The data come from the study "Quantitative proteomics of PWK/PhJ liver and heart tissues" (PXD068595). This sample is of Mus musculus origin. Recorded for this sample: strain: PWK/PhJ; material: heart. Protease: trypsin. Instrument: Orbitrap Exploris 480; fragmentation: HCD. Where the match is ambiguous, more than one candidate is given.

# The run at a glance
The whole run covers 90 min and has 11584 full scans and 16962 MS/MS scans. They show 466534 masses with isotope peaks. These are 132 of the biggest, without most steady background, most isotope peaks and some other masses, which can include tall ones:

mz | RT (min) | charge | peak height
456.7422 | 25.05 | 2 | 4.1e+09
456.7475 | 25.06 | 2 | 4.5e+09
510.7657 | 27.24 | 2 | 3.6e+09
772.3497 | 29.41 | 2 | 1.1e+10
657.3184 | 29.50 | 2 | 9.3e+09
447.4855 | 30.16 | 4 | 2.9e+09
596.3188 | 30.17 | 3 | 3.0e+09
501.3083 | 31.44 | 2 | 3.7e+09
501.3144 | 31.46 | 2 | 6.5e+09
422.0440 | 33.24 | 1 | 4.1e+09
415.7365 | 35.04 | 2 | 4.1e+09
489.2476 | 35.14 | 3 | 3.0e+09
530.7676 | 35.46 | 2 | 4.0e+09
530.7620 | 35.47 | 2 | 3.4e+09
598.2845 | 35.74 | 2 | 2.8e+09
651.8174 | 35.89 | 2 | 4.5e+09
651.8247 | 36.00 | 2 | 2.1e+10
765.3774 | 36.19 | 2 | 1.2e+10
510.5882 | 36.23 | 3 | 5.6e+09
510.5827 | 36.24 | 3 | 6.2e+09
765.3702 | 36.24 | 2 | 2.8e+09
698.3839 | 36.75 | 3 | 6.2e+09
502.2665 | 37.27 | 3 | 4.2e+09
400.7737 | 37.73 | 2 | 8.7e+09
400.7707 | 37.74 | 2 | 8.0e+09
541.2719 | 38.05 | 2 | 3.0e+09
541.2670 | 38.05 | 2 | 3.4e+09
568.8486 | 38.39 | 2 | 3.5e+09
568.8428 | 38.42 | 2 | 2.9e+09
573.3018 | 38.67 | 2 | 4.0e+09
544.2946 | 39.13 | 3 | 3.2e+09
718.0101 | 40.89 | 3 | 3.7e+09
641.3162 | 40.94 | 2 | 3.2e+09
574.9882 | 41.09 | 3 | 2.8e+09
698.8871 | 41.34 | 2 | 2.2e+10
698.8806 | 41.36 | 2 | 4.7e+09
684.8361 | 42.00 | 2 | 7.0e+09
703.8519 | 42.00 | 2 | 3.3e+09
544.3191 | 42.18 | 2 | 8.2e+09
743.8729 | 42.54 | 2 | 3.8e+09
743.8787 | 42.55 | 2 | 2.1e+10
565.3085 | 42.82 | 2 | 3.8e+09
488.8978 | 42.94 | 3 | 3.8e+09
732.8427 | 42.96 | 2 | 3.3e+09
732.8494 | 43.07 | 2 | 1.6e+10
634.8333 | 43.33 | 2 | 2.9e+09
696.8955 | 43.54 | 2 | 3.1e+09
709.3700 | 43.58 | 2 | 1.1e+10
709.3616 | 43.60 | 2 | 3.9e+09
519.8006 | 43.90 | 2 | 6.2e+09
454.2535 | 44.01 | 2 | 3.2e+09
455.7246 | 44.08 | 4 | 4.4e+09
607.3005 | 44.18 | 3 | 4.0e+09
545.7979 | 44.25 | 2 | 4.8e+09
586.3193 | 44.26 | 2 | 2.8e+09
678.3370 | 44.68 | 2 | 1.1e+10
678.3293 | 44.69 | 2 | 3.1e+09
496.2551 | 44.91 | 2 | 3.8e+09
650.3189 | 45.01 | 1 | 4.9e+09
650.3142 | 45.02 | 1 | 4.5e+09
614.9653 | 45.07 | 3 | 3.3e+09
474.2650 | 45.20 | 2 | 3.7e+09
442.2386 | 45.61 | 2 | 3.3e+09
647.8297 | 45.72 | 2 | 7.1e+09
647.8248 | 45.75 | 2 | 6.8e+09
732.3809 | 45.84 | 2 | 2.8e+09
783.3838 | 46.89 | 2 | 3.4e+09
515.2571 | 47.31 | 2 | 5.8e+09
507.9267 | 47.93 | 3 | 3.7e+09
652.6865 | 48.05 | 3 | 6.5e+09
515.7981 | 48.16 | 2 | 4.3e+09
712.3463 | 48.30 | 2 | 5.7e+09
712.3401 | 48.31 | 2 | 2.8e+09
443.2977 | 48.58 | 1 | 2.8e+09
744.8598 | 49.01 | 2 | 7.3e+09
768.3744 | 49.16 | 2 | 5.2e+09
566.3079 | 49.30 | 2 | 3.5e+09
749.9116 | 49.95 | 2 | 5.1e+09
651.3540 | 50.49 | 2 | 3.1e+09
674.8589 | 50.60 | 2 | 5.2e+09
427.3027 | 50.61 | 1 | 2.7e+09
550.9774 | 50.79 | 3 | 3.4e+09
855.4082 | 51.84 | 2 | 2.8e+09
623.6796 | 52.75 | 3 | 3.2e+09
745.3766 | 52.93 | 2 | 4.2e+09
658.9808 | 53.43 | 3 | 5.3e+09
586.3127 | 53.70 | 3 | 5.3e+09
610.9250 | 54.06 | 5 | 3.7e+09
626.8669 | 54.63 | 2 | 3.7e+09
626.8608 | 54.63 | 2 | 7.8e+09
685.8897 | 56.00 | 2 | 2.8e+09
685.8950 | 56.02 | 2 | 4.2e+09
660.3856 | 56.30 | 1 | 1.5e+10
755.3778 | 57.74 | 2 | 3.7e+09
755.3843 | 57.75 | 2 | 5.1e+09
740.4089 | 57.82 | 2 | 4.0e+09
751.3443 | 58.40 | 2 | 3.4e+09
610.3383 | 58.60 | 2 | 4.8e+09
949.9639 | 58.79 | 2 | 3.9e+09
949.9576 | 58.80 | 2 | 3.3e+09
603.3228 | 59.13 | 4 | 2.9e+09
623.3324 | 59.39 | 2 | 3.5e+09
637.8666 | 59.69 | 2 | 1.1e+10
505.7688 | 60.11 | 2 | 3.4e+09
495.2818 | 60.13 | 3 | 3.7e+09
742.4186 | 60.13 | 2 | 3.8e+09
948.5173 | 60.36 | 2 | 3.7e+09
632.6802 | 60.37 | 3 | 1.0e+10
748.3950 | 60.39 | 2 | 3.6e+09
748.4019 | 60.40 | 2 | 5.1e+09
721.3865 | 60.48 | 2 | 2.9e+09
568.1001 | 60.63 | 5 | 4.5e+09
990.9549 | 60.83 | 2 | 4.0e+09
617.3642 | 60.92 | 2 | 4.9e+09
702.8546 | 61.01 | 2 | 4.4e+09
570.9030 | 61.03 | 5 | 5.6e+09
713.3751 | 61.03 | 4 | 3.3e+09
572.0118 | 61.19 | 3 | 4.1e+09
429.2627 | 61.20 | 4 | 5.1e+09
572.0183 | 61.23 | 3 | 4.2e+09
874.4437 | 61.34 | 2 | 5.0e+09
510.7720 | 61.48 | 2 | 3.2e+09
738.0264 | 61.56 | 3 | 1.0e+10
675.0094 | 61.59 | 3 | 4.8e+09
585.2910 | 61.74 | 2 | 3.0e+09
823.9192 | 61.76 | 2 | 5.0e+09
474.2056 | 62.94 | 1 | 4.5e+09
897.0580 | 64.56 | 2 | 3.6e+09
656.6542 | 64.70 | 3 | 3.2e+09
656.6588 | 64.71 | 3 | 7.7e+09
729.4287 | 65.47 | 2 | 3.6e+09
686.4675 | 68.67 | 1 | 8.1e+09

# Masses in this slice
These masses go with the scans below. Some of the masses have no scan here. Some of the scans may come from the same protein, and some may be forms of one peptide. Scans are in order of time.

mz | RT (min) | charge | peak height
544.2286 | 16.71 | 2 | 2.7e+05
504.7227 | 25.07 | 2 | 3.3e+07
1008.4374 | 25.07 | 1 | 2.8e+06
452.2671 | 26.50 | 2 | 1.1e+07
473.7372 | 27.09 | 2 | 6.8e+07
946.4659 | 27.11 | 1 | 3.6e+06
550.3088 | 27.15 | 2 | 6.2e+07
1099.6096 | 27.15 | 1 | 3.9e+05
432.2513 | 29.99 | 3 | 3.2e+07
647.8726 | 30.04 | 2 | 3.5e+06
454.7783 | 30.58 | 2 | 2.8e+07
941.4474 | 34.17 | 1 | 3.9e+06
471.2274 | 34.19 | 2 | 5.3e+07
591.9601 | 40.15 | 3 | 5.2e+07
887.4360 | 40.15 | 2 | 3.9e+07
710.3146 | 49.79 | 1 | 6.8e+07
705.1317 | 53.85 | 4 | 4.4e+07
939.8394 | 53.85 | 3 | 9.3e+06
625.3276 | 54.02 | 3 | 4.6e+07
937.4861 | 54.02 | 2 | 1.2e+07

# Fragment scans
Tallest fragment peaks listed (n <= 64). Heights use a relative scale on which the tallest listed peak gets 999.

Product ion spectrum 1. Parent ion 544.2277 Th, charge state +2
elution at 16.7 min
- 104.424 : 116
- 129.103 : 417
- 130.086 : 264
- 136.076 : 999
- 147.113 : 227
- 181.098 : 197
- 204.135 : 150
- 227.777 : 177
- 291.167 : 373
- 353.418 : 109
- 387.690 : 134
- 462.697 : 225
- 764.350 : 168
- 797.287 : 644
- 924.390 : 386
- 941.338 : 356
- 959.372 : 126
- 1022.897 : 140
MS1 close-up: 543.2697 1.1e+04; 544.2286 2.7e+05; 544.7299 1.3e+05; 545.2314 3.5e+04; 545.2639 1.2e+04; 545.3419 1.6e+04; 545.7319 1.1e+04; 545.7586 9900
Possible peptides:
* YC[+57.0215]DRSDSGK, 99%
From: Titin (Ttn, A2ASS6)
Labelled peaks:
- 104.424 : 116 <none>
- 129.103 : 417 <y1-H2O>
- 130.086 : 264 <y1-NH3>
- 136.076 : 999 <immonium Y>
- 147.113 : 227 <y1>
- 181.098 : 197 <none>
- 204.135 : 150 <y2>
- 227.777 : 177 <none>
- 291.167 : 373 <y3>
- 353.418 : 109 <none>
- 387.690 : 134 <none>
- 462.697 : 225 <y8²⁺>
- 764.350 : 168 <y7>
- 797.287 : 644 <b6>
- 924.390 : 386 <y8>
- 941.338 : 356 <b8>
- 959.372 : 126 <none>
- 1022.897 : 140 <none>

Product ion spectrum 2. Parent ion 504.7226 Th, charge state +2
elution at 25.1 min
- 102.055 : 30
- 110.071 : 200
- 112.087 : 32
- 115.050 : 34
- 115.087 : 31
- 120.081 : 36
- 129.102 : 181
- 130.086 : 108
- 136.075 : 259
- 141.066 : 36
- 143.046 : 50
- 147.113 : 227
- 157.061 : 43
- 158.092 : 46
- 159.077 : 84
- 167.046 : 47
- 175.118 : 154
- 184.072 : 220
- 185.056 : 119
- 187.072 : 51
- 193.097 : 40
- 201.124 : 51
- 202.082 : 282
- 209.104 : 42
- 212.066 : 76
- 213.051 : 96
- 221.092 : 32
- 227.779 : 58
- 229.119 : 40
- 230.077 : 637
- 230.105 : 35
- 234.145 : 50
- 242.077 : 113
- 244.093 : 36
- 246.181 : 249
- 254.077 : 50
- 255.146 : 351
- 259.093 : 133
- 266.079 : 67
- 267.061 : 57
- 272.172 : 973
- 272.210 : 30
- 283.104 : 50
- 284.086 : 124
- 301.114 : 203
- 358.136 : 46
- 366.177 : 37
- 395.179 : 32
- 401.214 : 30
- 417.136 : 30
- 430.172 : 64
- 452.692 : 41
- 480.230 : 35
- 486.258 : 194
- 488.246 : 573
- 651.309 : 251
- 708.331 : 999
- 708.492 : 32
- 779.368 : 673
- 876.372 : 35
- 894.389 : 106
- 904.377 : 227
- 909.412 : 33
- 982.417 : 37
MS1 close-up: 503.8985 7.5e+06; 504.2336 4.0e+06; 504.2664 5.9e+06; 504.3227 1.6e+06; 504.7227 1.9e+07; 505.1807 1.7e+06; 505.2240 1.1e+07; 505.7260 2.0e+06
Possible peptides:
* NDAGYSEPR, 99%
From: Titin (Ttn, A2ASS6)
Labelled peaks:
- 102.055 : 30 <immonium E>
- 110.071 : 200 <none>
- 112.087 : 32 <immonium R-NH3>
- 115.050 : 34 <none>
- 115.087 : 31 <none>
- 120.081 : 36 <none>
- 129.102 : 181 <none>
- 130.086 : 108 <none>
- 136.075 : 259 <immonium Y>
- 141.066 : 36 <none>
- 143.046 : 50 <none>
- 147.113 : 227 <none>
- 157.061 : 43 <none>
- 158.092 : 46 <y1-NH3>
- 159.077 : 84 <int(DA-CO)>
- 167.046 : 47 <none>
- 175.118 : 154 <y1>
- 184.072 : 220 <none>
- 185.056 : 119 <none>
- 187.072 : 51 <int(DA)>
- 193.097 : 40 <int(GY-CO)>
- 201.124 : 51 <none>
- 202.082 : 282 <a2>
- 209.104 : 42 <none>
- 212.066 : 76 <b2-H2O>
- 213.051 : 96 <b2-NH3>
- 221.092 : 32 <int(GY)>
- 227.779 : 58 <none>
- 229.119 : 40 <none>
- 230.077 : 637 <b2>
- 230.105 : 35 <none>
- 234.145 : 50 <none>
- 242.077 : 113 <none>
- 244.093 : 36 <int(DAG)>
- 246.181 : 249 <none>
- 254.077 : 50 <none>
- 255.146 : 351 <y2-NH3>
- 259.093 : 133 <none>
- 266.079 : 67 <none>
- 267.061 : 57 <none>
- 272.172 : 973 <y2>
- 272.210 : 30 <none>
- 283.104 : 50 <b3-H2O>
- 284.086 : 124 <b3-NH3>
- 301.114 : 203 <b3>
- 358.136 : 46 <b4>
- 366.177 : 37 <none>
- 395.179 : 32 <none>
- 401.214 : 30 <y3>
- 417.136 : 30 <none>
- 430.172 : 64 <none>
- 452.692 : 41 <none>
- 480.230 : 35 <none>
- 486.258 : 194 <none>
- 488.246 : 573 <y4>
- 651.309 : 251 <y5>
- 708.331 : 999 <y6>
- 708.492 : 32 <none>
- 779.368 : 673 <y7>
- 876.372 : 35 <none>
- 894.389 : 106 <y8>
- 904.377 : 227 <none>
- 909.412 : 33 <none>
- 982.417 : 37 <none>

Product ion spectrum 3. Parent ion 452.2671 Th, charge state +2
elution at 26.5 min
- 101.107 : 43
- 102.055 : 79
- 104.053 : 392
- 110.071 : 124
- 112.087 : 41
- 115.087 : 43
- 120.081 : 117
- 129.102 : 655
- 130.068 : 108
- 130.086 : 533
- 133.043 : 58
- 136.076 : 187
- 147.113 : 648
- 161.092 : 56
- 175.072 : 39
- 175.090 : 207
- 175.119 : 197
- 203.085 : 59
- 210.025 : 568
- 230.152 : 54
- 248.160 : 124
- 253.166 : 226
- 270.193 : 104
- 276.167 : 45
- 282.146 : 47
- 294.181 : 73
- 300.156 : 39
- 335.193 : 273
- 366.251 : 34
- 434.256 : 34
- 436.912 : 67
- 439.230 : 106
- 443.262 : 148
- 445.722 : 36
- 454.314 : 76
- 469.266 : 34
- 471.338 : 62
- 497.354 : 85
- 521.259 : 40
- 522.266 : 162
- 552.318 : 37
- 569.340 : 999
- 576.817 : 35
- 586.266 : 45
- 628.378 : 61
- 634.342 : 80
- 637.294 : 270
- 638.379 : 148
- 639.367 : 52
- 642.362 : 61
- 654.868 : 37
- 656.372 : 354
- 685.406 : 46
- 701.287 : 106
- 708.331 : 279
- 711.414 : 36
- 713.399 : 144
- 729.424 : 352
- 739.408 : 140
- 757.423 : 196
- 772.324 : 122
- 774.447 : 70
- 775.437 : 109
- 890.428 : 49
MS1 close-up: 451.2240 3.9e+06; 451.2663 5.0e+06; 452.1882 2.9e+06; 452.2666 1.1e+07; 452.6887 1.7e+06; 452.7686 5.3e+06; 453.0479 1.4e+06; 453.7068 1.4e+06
Possible peptides:
* IRIADSTK, 99%
From: Titin (Ttn, A2ASS6)
Labelled peaks:
- 101.107 : 43 <immonium K>
- 102.055 : 79 <none>
- 104.053 : 392 <none>
- 110.071 : 124 <none>
- 112.087 : 41 <immonium R-NH3>
- 115.087 : 43 <none>
- 120.081 : 117 <none>
- 129.102 : 655 <y1-H2O>
- 130.068 : 108 <none>
- 130.086 : 533 <y1-NH3>
- 133.043 : 58 <none>
- 136.076 : 187 <none>
- 147.113 : 648 <y1>
- 161.092 : 56 <none>
- 175.072 : 39 <none>
- 175.090 : 207 <none>
- 175.119 : 197 <none>
- 203.085 : 59 <none>
- 210.025 : 568 <none>
- 230.152 : 54 <y2-H2O>
- 248.160 : 124 <y2>
- 253.166 : 226 <b2-NH3>
- 270.193 : 104 <b2>
- 276.167 : 45 <b5-H2O²⁺>
- 282.146 : 47 <none>
- 294.181 : 73 <none>
- 300.156 : 39 <int(IAD)>
- 335.193 : 273 <y3>
- 366.251 : 34 <b3-NH3>
- 434.256 : 34 <none>
- 436.912 : 67 <none>
- 439.230 : 106 <none>
- 443.262 : 148 <precursor-H2O²⁺>
- 445.722 : 36 <none>
- 454.314 : 76 <b4>
- 469.266 : 34 <none>
- 471.338 : 62 <none>
- 497.354 : 85 <none>
- 521.259 : 40 <y5>
- 522.266 : 162 <none>
- 552.318 : 37 <b5-NH3>
- 569.340 : 999 <b5>
- 576.817 : 35 <none>
- 586.266 : 45 <none>
- 628.378 : 61 <a6>
- 634.342 : 80 <y6>
- 637.294 : 270 <none>
- 638.379 : 148 <none>
- 639.367 : 52 <none>
- 642.362 : 61 <none>
- 654.868 : 37 <none>
- 656.372 : 354 <b6>
- 685.406 : 46 <none>
- 701.287 : 106 <none>
- 708.331 : 279 <none>
- 711.414 : 36 <none>
- 713.399 : 144 <none>
- 729.424 : 352 <a7>
- 739.408 : 140 <b7-H2O>
- 757.423 : 196 <b7>
- 772.324 : 122 <none>
- 774.447 : 70 <none>
- 775.437 : 109 <none>
- 890.428 : 49 <none>

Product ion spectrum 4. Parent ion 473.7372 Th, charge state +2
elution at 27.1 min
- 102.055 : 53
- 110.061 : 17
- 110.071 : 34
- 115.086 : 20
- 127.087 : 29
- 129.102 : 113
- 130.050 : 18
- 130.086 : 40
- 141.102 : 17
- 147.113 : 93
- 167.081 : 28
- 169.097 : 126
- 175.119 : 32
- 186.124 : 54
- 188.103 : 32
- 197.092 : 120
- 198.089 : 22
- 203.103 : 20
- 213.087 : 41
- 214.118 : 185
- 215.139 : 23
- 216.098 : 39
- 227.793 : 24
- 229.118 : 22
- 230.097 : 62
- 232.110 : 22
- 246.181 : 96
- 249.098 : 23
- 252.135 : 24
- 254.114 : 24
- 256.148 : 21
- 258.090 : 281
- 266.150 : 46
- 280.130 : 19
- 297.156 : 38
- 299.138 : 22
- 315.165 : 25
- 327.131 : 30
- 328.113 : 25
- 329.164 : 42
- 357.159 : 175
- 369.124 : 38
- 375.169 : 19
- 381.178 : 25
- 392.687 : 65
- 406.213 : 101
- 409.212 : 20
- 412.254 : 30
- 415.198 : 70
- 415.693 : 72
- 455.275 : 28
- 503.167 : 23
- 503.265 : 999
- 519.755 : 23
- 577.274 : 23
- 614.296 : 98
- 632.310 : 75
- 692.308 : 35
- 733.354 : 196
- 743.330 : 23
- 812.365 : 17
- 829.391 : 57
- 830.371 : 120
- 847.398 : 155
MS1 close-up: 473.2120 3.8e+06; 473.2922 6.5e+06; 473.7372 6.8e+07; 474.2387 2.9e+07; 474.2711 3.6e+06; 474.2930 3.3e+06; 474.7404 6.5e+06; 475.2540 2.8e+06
Possible peptides:
* VNTEPC[+57.0215]VK, 99%
From: Titin (Ttn, A2ASS6)
Labelled peaks:
- 102.055 : 53 <immonium E>
- 110.061 : 17 <none>
- 110.071 : 34 <none>
- 115.086 : 20 <none>
- 127.087 : 29 <none>
- 129.102 : 113 <y1-H2O>
- 130.050 : 18 <none>
- 130.086 : 40 <y1-NH3>
- 141.102 : 17 <none>
- 147.113 : 93 <y1>
- 167.081 : 28 <none>
- 169.097 : 126 <none>
- 175.119 : 32 <none>
- 186.124 : 54 <a2>
- 188.103 : 32 <int(NT-CO)>
- 197.092 : 120 <b2-NH3>
- 198.089 : 22 <int(NT-H2O)>
- 203.103 : 20 <none>
- 213.087 : 41 <none>
- 214.118 : 185 <b2>
- 215.139 : 23 <none>
- 216.098 : 39 <int(NT)>
- 227.793 : 24 <none>
- 229.118 : 22 <none>
- 230.097 : 62 <int(PC[+57.0215]-CO)>
- 232.110 : 22 <none>
- 246.181 : 96 <y2>
- 249.098 : 23 <none>
- 252.135 : 24 <y4²⁺>
- 254.114 : 24 <none>
- 256.148 : 21 <none>
- 258.090 : 281 <int(PC[+57.0215])>
- 266.150 : 46 <none>
- 280.130 : 19 <none>
- 297.156 : 38 <b3-H2O>
- 299.138 : 22 <none>
- 315.165 : 25 <b3>
- 327.131 : 30 <none>
- 328.113 : 25 <none>
- 329.164 : 42 <none>
- 357.159 : 175 <int(PC[+57.0215]V)>
- 369.124 : 38 <none>
- 375.169 : 19 <none>
- 381.178 : 25 <none>
- 392.687 : 65 <none>
- 406.213 : 101 <y3>
- 409.212 : 20 <none>
- 412.254 : 30 <none>
- 415.198 : 70 <y7-H2O²⁺>
- 415.693 : 72 <y7-NH3²⁺>
- 455.275 : 28 <none>
- 503.167 : 23 <none>
- 503.265 : 999 <y4>
- 519.755 : 23 <none>
- 577.274 : 23 <none>
- 614.296 : 98 <y5-H2O>
- 632.310 : 75 <y5>
- 692.308 : 35 <none>
- 733.354 : 196 <y6>
- 743.330 : 23 <none>
- 812.365 : 17 <none>
- 829.391 : 57 <y7-H2O>
- 830.371 : 120 <y7-NH3>
- 847.398 : 155 <y7>

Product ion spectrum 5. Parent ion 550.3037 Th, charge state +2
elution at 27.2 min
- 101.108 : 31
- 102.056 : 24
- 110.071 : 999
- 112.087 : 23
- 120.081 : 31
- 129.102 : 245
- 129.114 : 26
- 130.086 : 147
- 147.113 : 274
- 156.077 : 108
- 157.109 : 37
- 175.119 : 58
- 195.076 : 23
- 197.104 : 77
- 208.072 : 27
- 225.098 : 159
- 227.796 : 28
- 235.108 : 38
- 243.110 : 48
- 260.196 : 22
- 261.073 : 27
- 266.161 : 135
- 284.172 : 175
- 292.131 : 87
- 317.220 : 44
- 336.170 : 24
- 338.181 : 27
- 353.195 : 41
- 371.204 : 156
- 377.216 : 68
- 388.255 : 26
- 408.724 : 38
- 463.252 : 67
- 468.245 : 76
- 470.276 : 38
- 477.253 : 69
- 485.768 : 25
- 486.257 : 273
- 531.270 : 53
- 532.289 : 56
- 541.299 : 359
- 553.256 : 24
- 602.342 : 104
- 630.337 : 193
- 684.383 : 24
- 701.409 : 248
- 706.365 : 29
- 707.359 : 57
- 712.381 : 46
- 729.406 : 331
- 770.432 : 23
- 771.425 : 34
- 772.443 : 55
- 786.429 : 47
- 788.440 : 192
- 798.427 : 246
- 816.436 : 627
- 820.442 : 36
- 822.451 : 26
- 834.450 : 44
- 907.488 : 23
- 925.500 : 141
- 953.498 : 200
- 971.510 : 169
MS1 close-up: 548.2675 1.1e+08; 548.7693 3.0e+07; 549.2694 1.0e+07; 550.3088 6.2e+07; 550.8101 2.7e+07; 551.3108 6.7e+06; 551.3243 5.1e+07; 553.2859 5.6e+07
Possible peptides:
* RTWSVVSHK, 99%
From: Titin (Ttn, A2ASS6)
Labelled peaks:
- 101.108 : 31 <immonium K>
- 102.056 : 24 <none>
- 110.071 : 999 <immonium H>
- 112.087 : 23 <immonium R-NH3>
- 120.081 : 31 <none>
- 129.102 : 245 <y1-H2O>
- 129.114 : 26 <a1>
- 130.086 : 147 <y1-NH3>
- 147.113 : 274 <y1>
- 156.077 : 108 <none>
- 157.109 : 37 <none>
- 175.119 : 58 <none>
- 195.076 : 23 <none>
- 197.104 : 77 <int(SH-CO)>
- 208.072 : 27 <none>
- 225.098 : 159 <int(SH)>
- 227.796 : 28 <none>
- 235.108 : 38 <none>
- 243.110 : 48 <none>
- 260.196 : 22 <none>
- 261.073 : 27 <none>
- 266.161 : 135 <y2-H2O>
- 284.172 : 175 <y2>
- 292.131 : 87 <none>
- 317.220 : 44 <none>
- 336.170 : 24 <none>
- 338.181 : 27 <none>
- 353.195 : 41 <y3-H2O>
- 371.204 : 156 <y3>
- 377.216 : 68 <none>
- 388.255 : 26 <none>
- 408.724 : 38 <b7²⁺>
- 463.252 : 67 <y8-H2O²⁺>
- 468.245 : 76 <b8-H2O²⁺>
- 470.276 : 38 <y4>
- 477.253 : 69 <b8²⁺>
- 485.768 : 25 <none>
- 486.257 : 273 <none>
- 531.270 : 53 <b4>
- 532.289 : 56 <none>
- 541.299 : 359 <precursor-H2O²⁺>
- 553.256 : 24 <none>
- 602.342 : 104 <a5>
- 630.337 : 193 <b5>
- 684.383 : 24 <none>
- 701.409 : 248 <a6>
- 706.365 : 29 <none>
- 707.359 : 57 <none>
- 712.381 : 46 <b6-NH3>
- 729.406 : 331 <b6>
- 770.432 : 23 <none>
- 771.425 : 34 <none>
- 772.443 : 55 <none>
- 786.429 : 47 <none>
- 788.440 : 192 <a7>
- 798.427 : 246 <b7-H2O>
- 816.436 : 627 <b7>
- 820.442 : 36 <none>
- 822.451 : 26 <none>
- 834.450 : 44 <none>
- 907.488 : 23 <none>
- 925.500 : 141 <y8-H2O>
- 953.498 : 200 <b8>
- 971.510 : 169 <none>

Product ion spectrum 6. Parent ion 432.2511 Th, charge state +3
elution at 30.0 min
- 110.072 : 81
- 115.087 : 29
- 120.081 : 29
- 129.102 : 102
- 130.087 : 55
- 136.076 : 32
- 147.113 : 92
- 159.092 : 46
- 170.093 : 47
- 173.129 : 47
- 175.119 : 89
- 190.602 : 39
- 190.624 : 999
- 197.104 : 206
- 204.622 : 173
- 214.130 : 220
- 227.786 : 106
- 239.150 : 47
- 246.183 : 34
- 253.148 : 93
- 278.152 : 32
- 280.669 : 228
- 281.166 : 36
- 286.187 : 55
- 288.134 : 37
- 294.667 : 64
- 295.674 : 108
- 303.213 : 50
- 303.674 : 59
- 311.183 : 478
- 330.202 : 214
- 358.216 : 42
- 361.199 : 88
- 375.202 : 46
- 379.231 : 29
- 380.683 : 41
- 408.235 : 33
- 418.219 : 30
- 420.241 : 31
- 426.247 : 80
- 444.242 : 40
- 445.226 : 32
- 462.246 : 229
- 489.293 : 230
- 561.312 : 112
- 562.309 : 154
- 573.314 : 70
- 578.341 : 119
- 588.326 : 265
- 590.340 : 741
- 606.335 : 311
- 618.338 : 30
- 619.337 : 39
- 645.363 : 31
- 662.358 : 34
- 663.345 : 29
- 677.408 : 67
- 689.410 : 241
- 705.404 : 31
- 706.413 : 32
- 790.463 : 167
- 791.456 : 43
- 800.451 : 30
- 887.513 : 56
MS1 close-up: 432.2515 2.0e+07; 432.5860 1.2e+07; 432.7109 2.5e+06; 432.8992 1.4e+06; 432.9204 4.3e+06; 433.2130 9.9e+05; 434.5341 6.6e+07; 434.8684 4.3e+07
Possible peptides:
* GRPPPTVTWRK, 99%
From: Titin (Ttn, A2ASS6)
Labelled peaks:
- 110.072 : 81 <none>
- 115.087 : 29 <none>
- 120.081 : 29 <none>
- 129.102 : 102 <y1-H2O>
- 130.087 : 55 <y1-NH3>
- 136.076 : 32 <none>
- 147.113 : 92 <y1>
- 159.092 : 46 <immonium W>
- 170.093 : 47 <none>
- 173.129 : 47 <none>
- 175.119 : 89 <none>
- 190.602 : 39 <none>
- 190.624 : 999 <none>
- 197.104 : 206 <b2-NH3>
- 204.622 : 173 <b4²⁺>
- 214.130 : 220 <b2>
- 227.786 : 106 <none>
- 239.150 : 47 <none>
- 246.183 : 34 <none>
- 253.148 : 93 <b5²⁺>
- 278.152 : 32 <none>
- 280.669 : 228 <none>
- 281.166 : 36 <none>
- 286.187 : 55 <y2-NH3>
- 288.134 : 37 <int(TW)>
- 294.667 : 64 <b6-H2O²⁺>
- 295.674 : 108 <y4²⁺>
- 303.213 : 50 <y2>
- 303.674 : 59 <b6²⁺>
- 311.183 : 478 <b3>
- 330.202 : 214 <none>
- 358.216 : 42 <none>
- 361.199 : 88 <none>
- 375.202 : 46 <none>
- 379.231 : 29 <none>
- 380.683 : 41 <none>
- 408.235 : 33 <b4>
- 418.219 : 30 <none>
- 420.241 : 31 <none>
- 426.247 : 80 <precursor-H2O³⁺>
- 444.242 : 40 <none>
- 445.226 : 32 <none>
- 462.246 : 229 <none>
- 489.293 : 230 <y3>
- 561.312 : 112 <none>
- 562.309 : 154 <none>
- 573.314 : 70 <y4-NH3>
- 578.341 : 119 <a6>
- 588.326 : 265 <b6-H2O>
- 590.340 : 741 <y4>
- 606.335 : 311 <b6>
- 618.338 : 30 <none>
- 619.337 : 39 <none>
- 645.363 : 31 <none>
- 662.358 : 34 <none>
- 663.345 : 29 <none>
- 677.408 : 67 <a7>
- 689.410 : 241 <y5>
- 705.404 : 31 <b7>
- 706.413 : 32 <none>
- 790.463 : 167 <y6>
- 791.456 : 43 <none>
- 800.451 : 30 <none>
- 887.513 : 56 <y7>

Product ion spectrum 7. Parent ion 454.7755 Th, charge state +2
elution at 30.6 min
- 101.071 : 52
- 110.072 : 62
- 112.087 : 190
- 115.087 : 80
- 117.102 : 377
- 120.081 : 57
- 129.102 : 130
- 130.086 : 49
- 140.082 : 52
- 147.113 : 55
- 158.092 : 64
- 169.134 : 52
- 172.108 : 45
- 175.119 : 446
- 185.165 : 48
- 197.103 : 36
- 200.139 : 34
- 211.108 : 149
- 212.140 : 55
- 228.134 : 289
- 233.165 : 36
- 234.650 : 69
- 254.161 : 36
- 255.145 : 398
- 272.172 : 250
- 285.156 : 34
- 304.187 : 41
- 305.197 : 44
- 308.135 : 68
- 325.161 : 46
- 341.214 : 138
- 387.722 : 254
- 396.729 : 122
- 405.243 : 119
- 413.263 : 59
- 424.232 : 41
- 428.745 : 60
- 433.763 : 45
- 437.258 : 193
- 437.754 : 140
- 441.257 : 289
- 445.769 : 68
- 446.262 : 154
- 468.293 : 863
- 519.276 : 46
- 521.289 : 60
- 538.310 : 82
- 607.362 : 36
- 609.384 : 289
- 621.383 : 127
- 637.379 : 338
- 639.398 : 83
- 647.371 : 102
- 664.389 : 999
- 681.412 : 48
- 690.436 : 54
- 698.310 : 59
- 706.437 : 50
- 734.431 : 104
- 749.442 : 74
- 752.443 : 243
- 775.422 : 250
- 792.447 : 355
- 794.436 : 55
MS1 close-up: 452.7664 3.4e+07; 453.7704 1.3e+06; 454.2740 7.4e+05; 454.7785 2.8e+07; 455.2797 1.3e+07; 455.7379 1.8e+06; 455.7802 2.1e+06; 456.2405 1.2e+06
Possible peptides:
* VQGRPVPR, 99%
From: Titin (Ttn, A2ASS6)
Labelled peaks:
- 101.071 : 52 <immonium Q>
- 110.072 : 62 <none>
- 112.087 : 190 <immonium R-NH3>
- 115.087 : 80 <none>
- 117.102 : 377 <none>
- 120.081 : 57 <none>
- 129.102 : 130 <none>
- 130.086 : 49 <none>
- 140.082 : 52 <none>
- 147.113 : 55 <none>
- 158.092 : 64 <y1-NH3>
- 169.134 : 52 <none>
- 172.108 : 45 <none>
- 175.119 : 446 <y1>
- 185.165 : 48 <none>
- 197.103 : 36 <none>
- 200.139 : 34 <a2>
- 211.108 : 149 <b2-NH3>
- 212.140 : 55 <none>
- 228.134 : 289 <b2>
- 233.165 : 36 <none>
- 234.650 : 69 <y4²⁺>
- 254.161 : 36 <y2-H2O>
- 255.145 : 398 <y2-NH3>
- 272.172 : 250 <y2>
- 285.156 : 34 <b3>
- 304.187 : 41 <y5-NH3²⁺>
- 305.197 : 44 <none>
- 308.135 : 68 <none>
- 325.161 : 46 <none>
- 341.214 : 138 <y6²⁺>
- 387.722 : 254 <none>
- 396.729 : 122 <y7-NH3²⁺>
- 405.243 : 119 <y7²⁺>
- 413.263 : 59 <a4>
- 424.232 : 41 <b4-NH3>
- 428.745 : 60 <none>
- 433.763 : 45 <none>
- 437.258 : 193 <none>
- 437.754 : 140 <none>
- 441.257 : 289 <b4>
- 445.769 : 68 <precursor-H2O²⁺>
- 446.262 : 154 <precursor-NH3²⁺>
- 468.293 : 863 <y4>
- 519.276 : 46 <none>
- 521.289 : 60 <none>
- 538.310 : 82 <b5>
- 607.362 : 36 <y5-NH3>
- 609.384 : 289 <a6>
- 621.383 : 127 <none>
- 637.379 : 338 <b6>
- 639.398 : 83 <none>
- 647.371 : 102 <none>
- 664.389 : 999 <y6-NH3>
- 681.412 : 48 <y6>
- 690.436 : 54 <none>
- 698.310 : 59 <none>
- 706.437 : 50 <a7>
- 734.431 : 104 <b7>
- 749.442 : 74 <none>
- 752.443 : 243 <none>
- 775.422 : 250 <none>
- 792.447 : 355 <y7-NH3>
- 794.436 : 55 <none>

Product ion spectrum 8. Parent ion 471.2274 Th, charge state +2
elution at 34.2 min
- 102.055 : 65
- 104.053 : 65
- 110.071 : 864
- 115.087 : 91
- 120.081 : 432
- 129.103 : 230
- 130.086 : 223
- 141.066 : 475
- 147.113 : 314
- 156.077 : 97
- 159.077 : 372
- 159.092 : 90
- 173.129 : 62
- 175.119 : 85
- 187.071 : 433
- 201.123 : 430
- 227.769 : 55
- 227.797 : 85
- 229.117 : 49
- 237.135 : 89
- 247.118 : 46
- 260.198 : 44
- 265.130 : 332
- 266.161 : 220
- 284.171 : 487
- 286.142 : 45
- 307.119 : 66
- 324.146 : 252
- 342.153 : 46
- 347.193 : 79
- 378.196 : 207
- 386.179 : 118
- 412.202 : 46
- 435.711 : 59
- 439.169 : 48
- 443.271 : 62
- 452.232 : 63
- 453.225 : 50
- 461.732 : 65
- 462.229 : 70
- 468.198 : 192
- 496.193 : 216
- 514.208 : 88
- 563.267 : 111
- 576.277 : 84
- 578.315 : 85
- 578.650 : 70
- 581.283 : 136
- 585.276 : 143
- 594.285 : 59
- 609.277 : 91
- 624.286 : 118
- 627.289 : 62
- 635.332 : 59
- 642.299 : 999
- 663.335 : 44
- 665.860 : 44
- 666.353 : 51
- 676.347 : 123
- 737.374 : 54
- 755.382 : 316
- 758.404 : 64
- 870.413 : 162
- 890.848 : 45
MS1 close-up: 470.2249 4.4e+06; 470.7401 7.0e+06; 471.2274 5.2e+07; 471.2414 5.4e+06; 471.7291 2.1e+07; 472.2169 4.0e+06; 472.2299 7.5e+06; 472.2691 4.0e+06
Possible peptides:
* ADLGDWHK, 99%
From: Titin (Ttn, A2ASS6)
Labelled peaks:
- 102.055 : 65 <none>
- 104.053 : 65 <none>
- 110.071 : 864 <immonium H>
- 115.087 : 91 <none>
- 120.081 : 432 <none>
- 129.103 : 230 <y1-H2O>
- 130.086 : 223 <y1-NH3>
- 141.066 : 475 <none>
- 147.113 : 314 <y1>
- 156.077 : 97 <none>
- 159.077 : 372 <a2>
- 159.092 : 90 <immonium W>
- 173.129 : 62 <none>
- 175.119 : 85 <none>
- 187.071 : 433 <b2>
- 201.123 : 430 <int(DL-CO)>
- 227.769 : 55 <none>
- 227.797 : 85 <none>
- 229.117 : 49 <int(DL)>
- 237.135 : 89 <none>
- 247.118 : 46 <none>
- 260.198 : 44 <none>
- 265.130 : 332 <none>
- 266.161 : 220 <y2-H2O>
- 284.171 : 487 <y2>
- 286.142 : 45 <int(DLG)>
- 307.119 : 66 <none>
- 324.146 : 252 <int(WH)>
- 342.153 : 46 <none>
- 347.193 : 79 <none>
- 378.196 : 207 <y6²⁺>
- 386.179 : 118 <none>
- 412.202 : 46 <none>
- 435.711 : 59 <y7²⁺>
- 439.169 : 48 <int(DWH)>
- 443.271 : 62 <none>
- 452.232 : 63 <none>
- 453.225 : 50 <y3-NH3>
- 461.732 : 65 <none>
- 462.229 : 70 <none>
- 468.198 : 192 <none>
- 496.193 : 216 <int(GDWH)>
- 514.208 : 88 <none>
- 563.267 : 111 <none>
- 576.277 : 84 <none>
- 578.315 : 85 <none>
- 578.650 : 70 <none>
- 581.283 : 136 <none>
- 585.276 : 143 <y4>
- 594.285 : 59 <none>
- 609.277 : 91 <none>
- 624.286 : 118 <y5-H2O>
- 627.289 : 62 <none>
- 635.332 : 59 <none>
- 642.299 : 999 <y5>
- 663.335 : 44 <none>
- 665.860 : 44 <none>
- 666.353 : 51 <none>
- 676.347 : 123 <none>
- 737.374 : 54 <y6-H2O>
- 755.382 : 316 <y6>
- 758.404 : 64 <none>
- 870.413 : 162 <y7>
- 890.848 : 45 <none>

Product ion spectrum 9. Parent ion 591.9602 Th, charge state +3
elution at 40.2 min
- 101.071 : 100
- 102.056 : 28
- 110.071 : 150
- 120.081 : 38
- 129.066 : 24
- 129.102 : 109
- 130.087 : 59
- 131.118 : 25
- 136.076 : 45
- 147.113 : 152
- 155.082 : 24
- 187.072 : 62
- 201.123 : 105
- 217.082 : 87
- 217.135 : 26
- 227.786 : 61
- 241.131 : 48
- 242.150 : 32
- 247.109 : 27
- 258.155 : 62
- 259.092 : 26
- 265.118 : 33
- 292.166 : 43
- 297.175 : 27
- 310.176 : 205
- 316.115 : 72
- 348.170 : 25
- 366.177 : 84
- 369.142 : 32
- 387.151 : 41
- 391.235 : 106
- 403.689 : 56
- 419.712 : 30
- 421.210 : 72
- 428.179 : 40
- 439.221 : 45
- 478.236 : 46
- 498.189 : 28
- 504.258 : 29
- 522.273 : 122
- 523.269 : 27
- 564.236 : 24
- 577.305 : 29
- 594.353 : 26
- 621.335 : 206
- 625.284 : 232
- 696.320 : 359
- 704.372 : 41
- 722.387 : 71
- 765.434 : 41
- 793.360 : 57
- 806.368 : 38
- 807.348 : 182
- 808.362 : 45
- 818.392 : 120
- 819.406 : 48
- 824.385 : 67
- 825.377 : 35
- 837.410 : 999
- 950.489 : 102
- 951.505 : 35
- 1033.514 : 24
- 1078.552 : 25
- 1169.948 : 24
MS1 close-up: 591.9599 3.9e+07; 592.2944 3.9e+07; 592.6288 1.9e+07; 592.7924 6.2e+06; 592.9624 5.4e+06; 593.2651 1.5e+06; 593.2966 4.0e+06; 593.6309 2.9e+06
Possible peptides:
* TRYTVTDLQAGEEYK, 99%
From: Titin (Ttn, A2ASS6)
Labelled peaks:
- 101.071 : 100 <immonium Q>
- 102.056 : 28 <immonium E>
- 110.071 : 150 <none>
- 120.081 : 38 <none>
- 129.066 : 24 <int(AG)>
- 129.102 : 109 <y1-H2O>
- 130.087 : 59 <y1-NH3>
- 131.118 : 25 <none>
- 136.076 : 45 <immonium Y>
- 147.113 : 152 <y1>
- 155.082 : 24 <none>
- 187.072 : 62 <int(GE)>
- 201.123 : 105 <int(TV)>
- 217.082 : 87 <int(TD)>
- 217.135 : 26 <none>
- 227.786 : 61 <none>
- 241.131 : 48 <b2-NH3>
- 242.150 : 32 <int(LQ)>
- 247.109 : 27 <int(YT-H2O)>
- 258.155 : 62 <b2>
- 259.092 : 26 <int(EE)>
- 265.118 : 33 <int(YT)>
- 292.166 : 43 <y2-H2O>
- 297.175 : 27 <none>
- 310.176 : 205 <y2>
- 316.115 : 72 <int(GEE)>
- 348.170 : 25 <none>
- 366.177 : 84 <none>
- 369.142 : 32 <none>
- 387.151 : 41 <int(AGEE)>
- 391.235 : 106 <none>
- 403.689 : 56 <y7-H2O²⁺>
- 419.712 : 30 <none>
- 421.210 : 72 <y3-H2O>
- 428.179 : 40 <none>
- 439.221 : 45 <y3>
- 478.236 : 46 <none>
- 498.189 : 28 <none>
- 504.258 : 29 <b4-H2O>
- 522.273 : 122 <b4>
- 523.269 : 27 <none>
- 564.236 : 24 <none>
- 577.305 : 29 <none>
- 594.353 : 26 <none>
- 621.335 : 206 <b5>
- 625.284 : 232 <y5>
- 696.320 : 359 <y6>
- 704.372 : 41 <b6-H2O>
- 722.387 : 71 <b6>
- 765.434 : 41 <none>
- 793.360 : 57 <none>
- 806.368 : 38 <y7-H2O>
- 807.348 : 182 <y7-NH3>
- 808.362 : 45 <none>
- 818.392 : 120 <none>
- 819.406 : 48 <b7-H2O>
- 824.385 : 67 <y7>
- 825.377 : 35 <none>
- 837.410 : 999 <b7>
- 950.489 : 102 <b8>
- 951.505 : 35 <none>
- 1033.514 : 24 <none>
- 1078.552 : 25 <b9>
- 1169.948 : 24 <none>

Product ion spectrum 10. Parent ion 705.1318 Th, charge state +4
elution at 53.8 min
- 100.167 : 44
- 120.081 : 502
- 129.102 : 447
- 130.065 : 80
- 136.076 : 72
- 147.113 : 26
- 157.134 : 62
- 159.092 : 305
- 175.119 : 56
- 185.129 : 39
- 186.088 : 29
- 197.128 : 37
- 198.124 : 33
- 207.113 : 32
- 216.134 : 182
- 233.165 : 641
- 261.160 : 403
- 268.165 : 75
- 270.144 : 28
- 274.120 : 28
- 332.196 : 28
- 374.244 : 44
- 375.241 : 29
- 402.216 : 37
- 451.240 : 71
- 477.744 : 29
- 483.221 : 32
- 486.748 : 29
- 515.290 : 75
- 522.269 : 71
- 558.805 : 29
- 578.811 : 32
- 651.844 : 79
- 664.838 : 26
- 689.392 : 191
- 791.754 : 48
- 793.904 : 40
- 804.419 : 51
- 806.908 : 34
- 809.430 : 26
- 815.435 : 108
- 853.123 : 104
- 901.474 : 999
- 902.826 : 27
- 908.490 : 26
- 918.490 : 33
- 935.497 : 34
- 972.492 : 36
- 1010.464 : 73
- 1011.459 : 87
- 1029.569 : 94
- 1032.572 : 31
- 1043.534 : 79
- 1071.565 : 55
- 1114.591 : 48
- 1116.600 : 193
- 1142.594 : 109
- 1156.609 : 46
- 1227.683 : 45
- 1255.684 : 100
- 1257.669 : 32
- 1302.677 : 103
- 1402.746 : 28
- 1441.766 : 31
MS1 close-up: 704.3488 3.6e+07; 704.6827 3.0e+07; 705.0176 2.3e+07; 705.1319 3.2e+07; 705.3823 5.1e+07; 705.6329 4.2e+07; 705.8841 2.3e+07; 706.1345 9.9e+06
Possible peptides:
* LFIAYQGRPTPTAVWSKPDSNLSIR, 90%
From: Titin (Ttn, A2ASS6)
Labelled peaks:
- 100.167 : 44 <none>
- 120.081 : 502 <immonium F>
- 129.102 : 447 <none>
- 130.065 : 80 <none>
- 136.076 : 72 <immonium Y>
- 147.113 : 26 <none>
- 157.134 : 62 <int(IA-CO)>
- 159.092 : 305 <immonium W>
- 175.119 : 56 <y1>
- 185.129 : 39 <int(IA)>
- 186.088 : 29 <int(QG)>
- 197.128 : 37 <none>
- 198.124 : 33 <int(SK-H2O)>
- 207.113 : 32 <none>
- 216.134 : 182 <int(SK)>
- 233.165 : 641 <a2>
- 261.160 : 403 <b2>
- 268.165 : 75 <none>
- 270.144 : 28 <int(PTA)>
- 274.120 : 28 <int(WS)>
- 332.196 : 28 <int(FIA)>
- 374.244 : 44 <b3>
- 375.241 : 29 <none>
- 402.216 : 37 <int(WSK)>
- 451.240 : 71 <y8²⁺>
- 477.744 : 29 <none>
- 483.221 : 32 <none>
- 486.748 : 29 <none>
- 515.290 : 75 <y9²⁺>
- 522.269 : 71 <none>
- 558.805 : 29 <y10²⁺>
- 578.811 : 32 <none>
- 651.844 : 79 <y11²⁺>
- 664.838 : 26 <none>
- 689.392 : 191 <y6>
- 791.754 : 48 <y21³⁺>
- 793.904 : 40 <none>
- 804.419 : 51 <y7>
- 806.908 : 34 <none>
- 809.430 : 26 <none>
- 815.435 : 108 <y22³⁺>
- 853.123 : 104 <y23³⁺>
- 901.474 : 999 <y8>
- 902.826 : 27 <none>
- 908.490 : 26 <none>
- 918.490 : 33 <none>
- 935.497 : 34 <none>
- 972.492 : 36 <none>
- 1010.464 : 73 <none>
- 1011.459 : 87 <none>
- 1029.569 : 94 <y9>
- 1032.572 : 31 <none>
- 1043.534 : 79 <none>
- 1071.565 : 55 <none>
- 1114.591 : 48 <none>
- 1116.600 : 193 <y10>
- 1142.594 : 109 <none>
- 1156.609 : 46 <none>
- 1227.683 : 45 <none>
- 1255.684 : 100 <none>
- 1257.669 : 32 <none>
- 1302.677 : 103 <y11>
- 1402.746 : 28 <none>
- 1441.766 : 31 <none>

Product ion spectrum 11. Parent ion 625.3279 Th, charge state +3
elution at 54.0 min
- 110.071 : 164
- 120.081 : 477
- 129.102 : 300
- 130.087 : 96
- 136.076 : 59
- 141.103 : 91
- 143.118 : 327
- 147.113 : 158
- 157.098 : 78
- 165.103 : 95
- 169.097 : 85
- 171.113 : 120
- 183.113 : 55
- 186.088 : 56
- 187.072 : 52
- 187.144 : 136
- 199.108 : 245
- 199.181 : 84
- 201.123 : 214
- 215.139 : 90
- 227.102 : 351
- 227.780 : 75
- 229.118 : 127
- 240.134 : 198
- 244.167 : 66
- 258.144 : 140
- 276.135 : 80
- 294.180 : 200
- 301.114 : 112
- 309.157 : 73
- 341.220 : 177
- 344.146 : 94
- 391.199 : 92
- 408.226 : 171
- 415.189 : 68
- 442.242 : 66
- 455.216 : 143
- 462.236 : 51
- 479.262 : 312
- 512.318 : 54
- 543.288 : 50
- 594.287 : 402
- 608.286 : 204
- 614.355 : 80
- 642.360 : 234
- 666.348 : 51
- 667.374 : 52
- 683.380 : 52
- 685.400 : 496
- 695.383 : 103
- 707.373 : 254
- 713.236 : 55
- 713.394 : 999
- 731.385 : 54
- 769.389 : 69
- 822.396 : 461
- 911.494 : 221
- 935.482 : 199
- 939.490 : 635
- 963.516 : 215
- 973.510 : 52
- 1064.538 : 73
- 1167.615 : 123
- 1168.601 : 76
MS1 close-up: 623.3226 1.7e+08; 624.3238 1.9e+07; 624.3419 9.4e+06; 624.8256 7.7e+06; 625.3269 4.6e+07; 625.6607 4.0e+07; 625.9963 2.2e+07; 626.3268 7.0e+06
Possible peptides:
* AVDRLSAPELDIDANFK, 99%
From: Titin (Ttn, A2ASS6)
Labelled peaks:
- 110.071 : 164 <none>
- 120.081 : 477 <immonium F>
- 129.102 : 300 <y1-H2O>
- 130.087 : 96 <y1-NH3>
- 136.076 : 59 <none>
- 141.103 : 91 <int(AP-CO)>
- 143.118 : 327 <a2>
- 147.113 : 158 <y1>
- 157.098 : 78 <none>
- 165.103 : 95 <none>
- 169.097 : 85 <int(AP)>
- 171.113 : 120 <b2>
- 183.113 : 55 <int(LS-H2O)>
- 186.088 : 56 <int(AN)>
- 187.072 : 52 <int(DA)>
- 187.144 : 136 <none>
- 199.108 : 245 <int(PE-CO)>
- 199.181 : 84 <none>
- 201.123 : 214 <int(LS)>
- 215.139 : 90 <none>
- 227.102 : 351 <int(PE)>
- 227.780 : 75 <none>
- 229.118 : 127 <int(LD)>
- 240.134 : 198 <y4²⁺>
- 244.167 : 66 <none>
- 258.144 : 140 <a3>
- 276.135 : 80 <none>
- 294.180 : 200 <y2>
- 301.114 : 112 <int(DAN)>
- 309.157 : 73 <none>
- 341.220 : 177 <none>
- 344.146 : 94 <int(DID)>
- 391.199 : 92 <y3-NH3>
- 408.226 : 171 <y3>
- 415.189 : 68 <none>
- 442.242 : 66 <b4>
- 455.216 : 143 <int(PELD)>
- 462.236 : 51 <y4-NH3>
- 479.262 : 312 <y4>
- 512.318 : 54 <none>
- 543.288 : 50 <none>
- 594.287 : 402 <y5>
- 608.286 : 204 <none>
- 614.355 : 80 <none>
- 642.360 : 234 <b6>
- 666.348 : 51 <none>
- 667.374 : 52 <none>
- 683.380 : 52 <none>
- 685.400 : 496 <a7>
- 695.383 : 103 <b7-H2O>
- 707.373 : 254 <y6>
- 713.236 : 55 <none>
- 713.394 : 999 <b7>
- 731.385 : 54 <none>
- 769.389 : 69 <none>
- 822.396 : 461 <y7>
- 911.494 : 221 <a9>
- 935.482 : 199 <y8>
- 939.490 : 635 <b9>
- 963.516 : 215 <none>
- 973.510 : 52 <none>
- 1064.538 : 73 <y9>
- 1167.615 : 123 <b11>
- 1168.601 : 76 <none>

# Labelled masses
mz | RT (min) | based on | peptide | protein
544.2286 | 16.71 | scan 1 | YC[+57.0215]DRSDSGK | Ttn
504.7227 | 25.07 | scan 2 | NDAGYSEPR | Ttn
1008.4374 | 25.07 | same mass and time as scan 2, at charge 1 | NDAGYSEPR | Ttn
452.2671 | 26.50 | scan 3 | IRIADSTK | Ttn
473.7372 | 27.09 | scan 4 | VNTEPC[+57.0215]VK | Ttn
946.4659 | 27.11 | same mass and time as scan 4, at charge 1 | VNTEPC[+57.0215]VK | Ttn
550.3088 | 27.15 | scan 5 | RTWSVVSHK | Ttn
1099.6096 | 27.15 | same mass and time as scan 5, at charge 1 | RTWSVVSHK | Ttn
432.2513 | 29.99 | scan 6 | GRPPPTVTWRK | Ttn
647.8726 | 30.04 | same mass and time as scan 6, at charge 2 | GRPPPTVTWRK | Ttn
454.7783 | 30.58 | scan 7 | VQGRPVPR | Ttn
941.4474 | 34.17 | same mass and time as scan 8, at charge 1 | ADLGDWHK | Ttn
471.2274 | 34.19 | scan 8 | ADLGDWHK | Ttn
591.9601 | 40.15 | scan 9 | TRYTVTDLQAGEEYK | Ttn
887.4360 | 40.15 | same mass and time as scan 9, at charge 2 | TRYTVTDLQAGEEYK | Ttn
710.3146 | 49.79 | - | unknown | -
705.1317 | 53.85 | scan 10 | LFIAYQGRPTPTAVWSKPDSNLSIR | Ttn
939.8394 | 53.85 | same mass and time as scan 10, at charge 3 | LFIAYQGRPTPTAVWSKPDSNLSIR | Ttn
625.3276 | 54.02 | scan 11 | AVDRLSAPELDIDANFK | Ttn
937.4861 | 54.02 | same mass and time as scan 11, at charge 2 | AVDRLSAPELDIDANFK | Ttn

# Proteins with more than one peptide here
- Scans 1, 2, 3, 4, 5, 6, 7, 8, 9, 10 and 11: 11 peptides of Titin (Ttn, A2ASS6). These scans cover residues 28962-28969, 29086-29096, 29199-29207, 29771-29778, 30084-30114, 30137-30153, 30166-30190, 30411-30419 and 30898-30906 of its 35213 residues.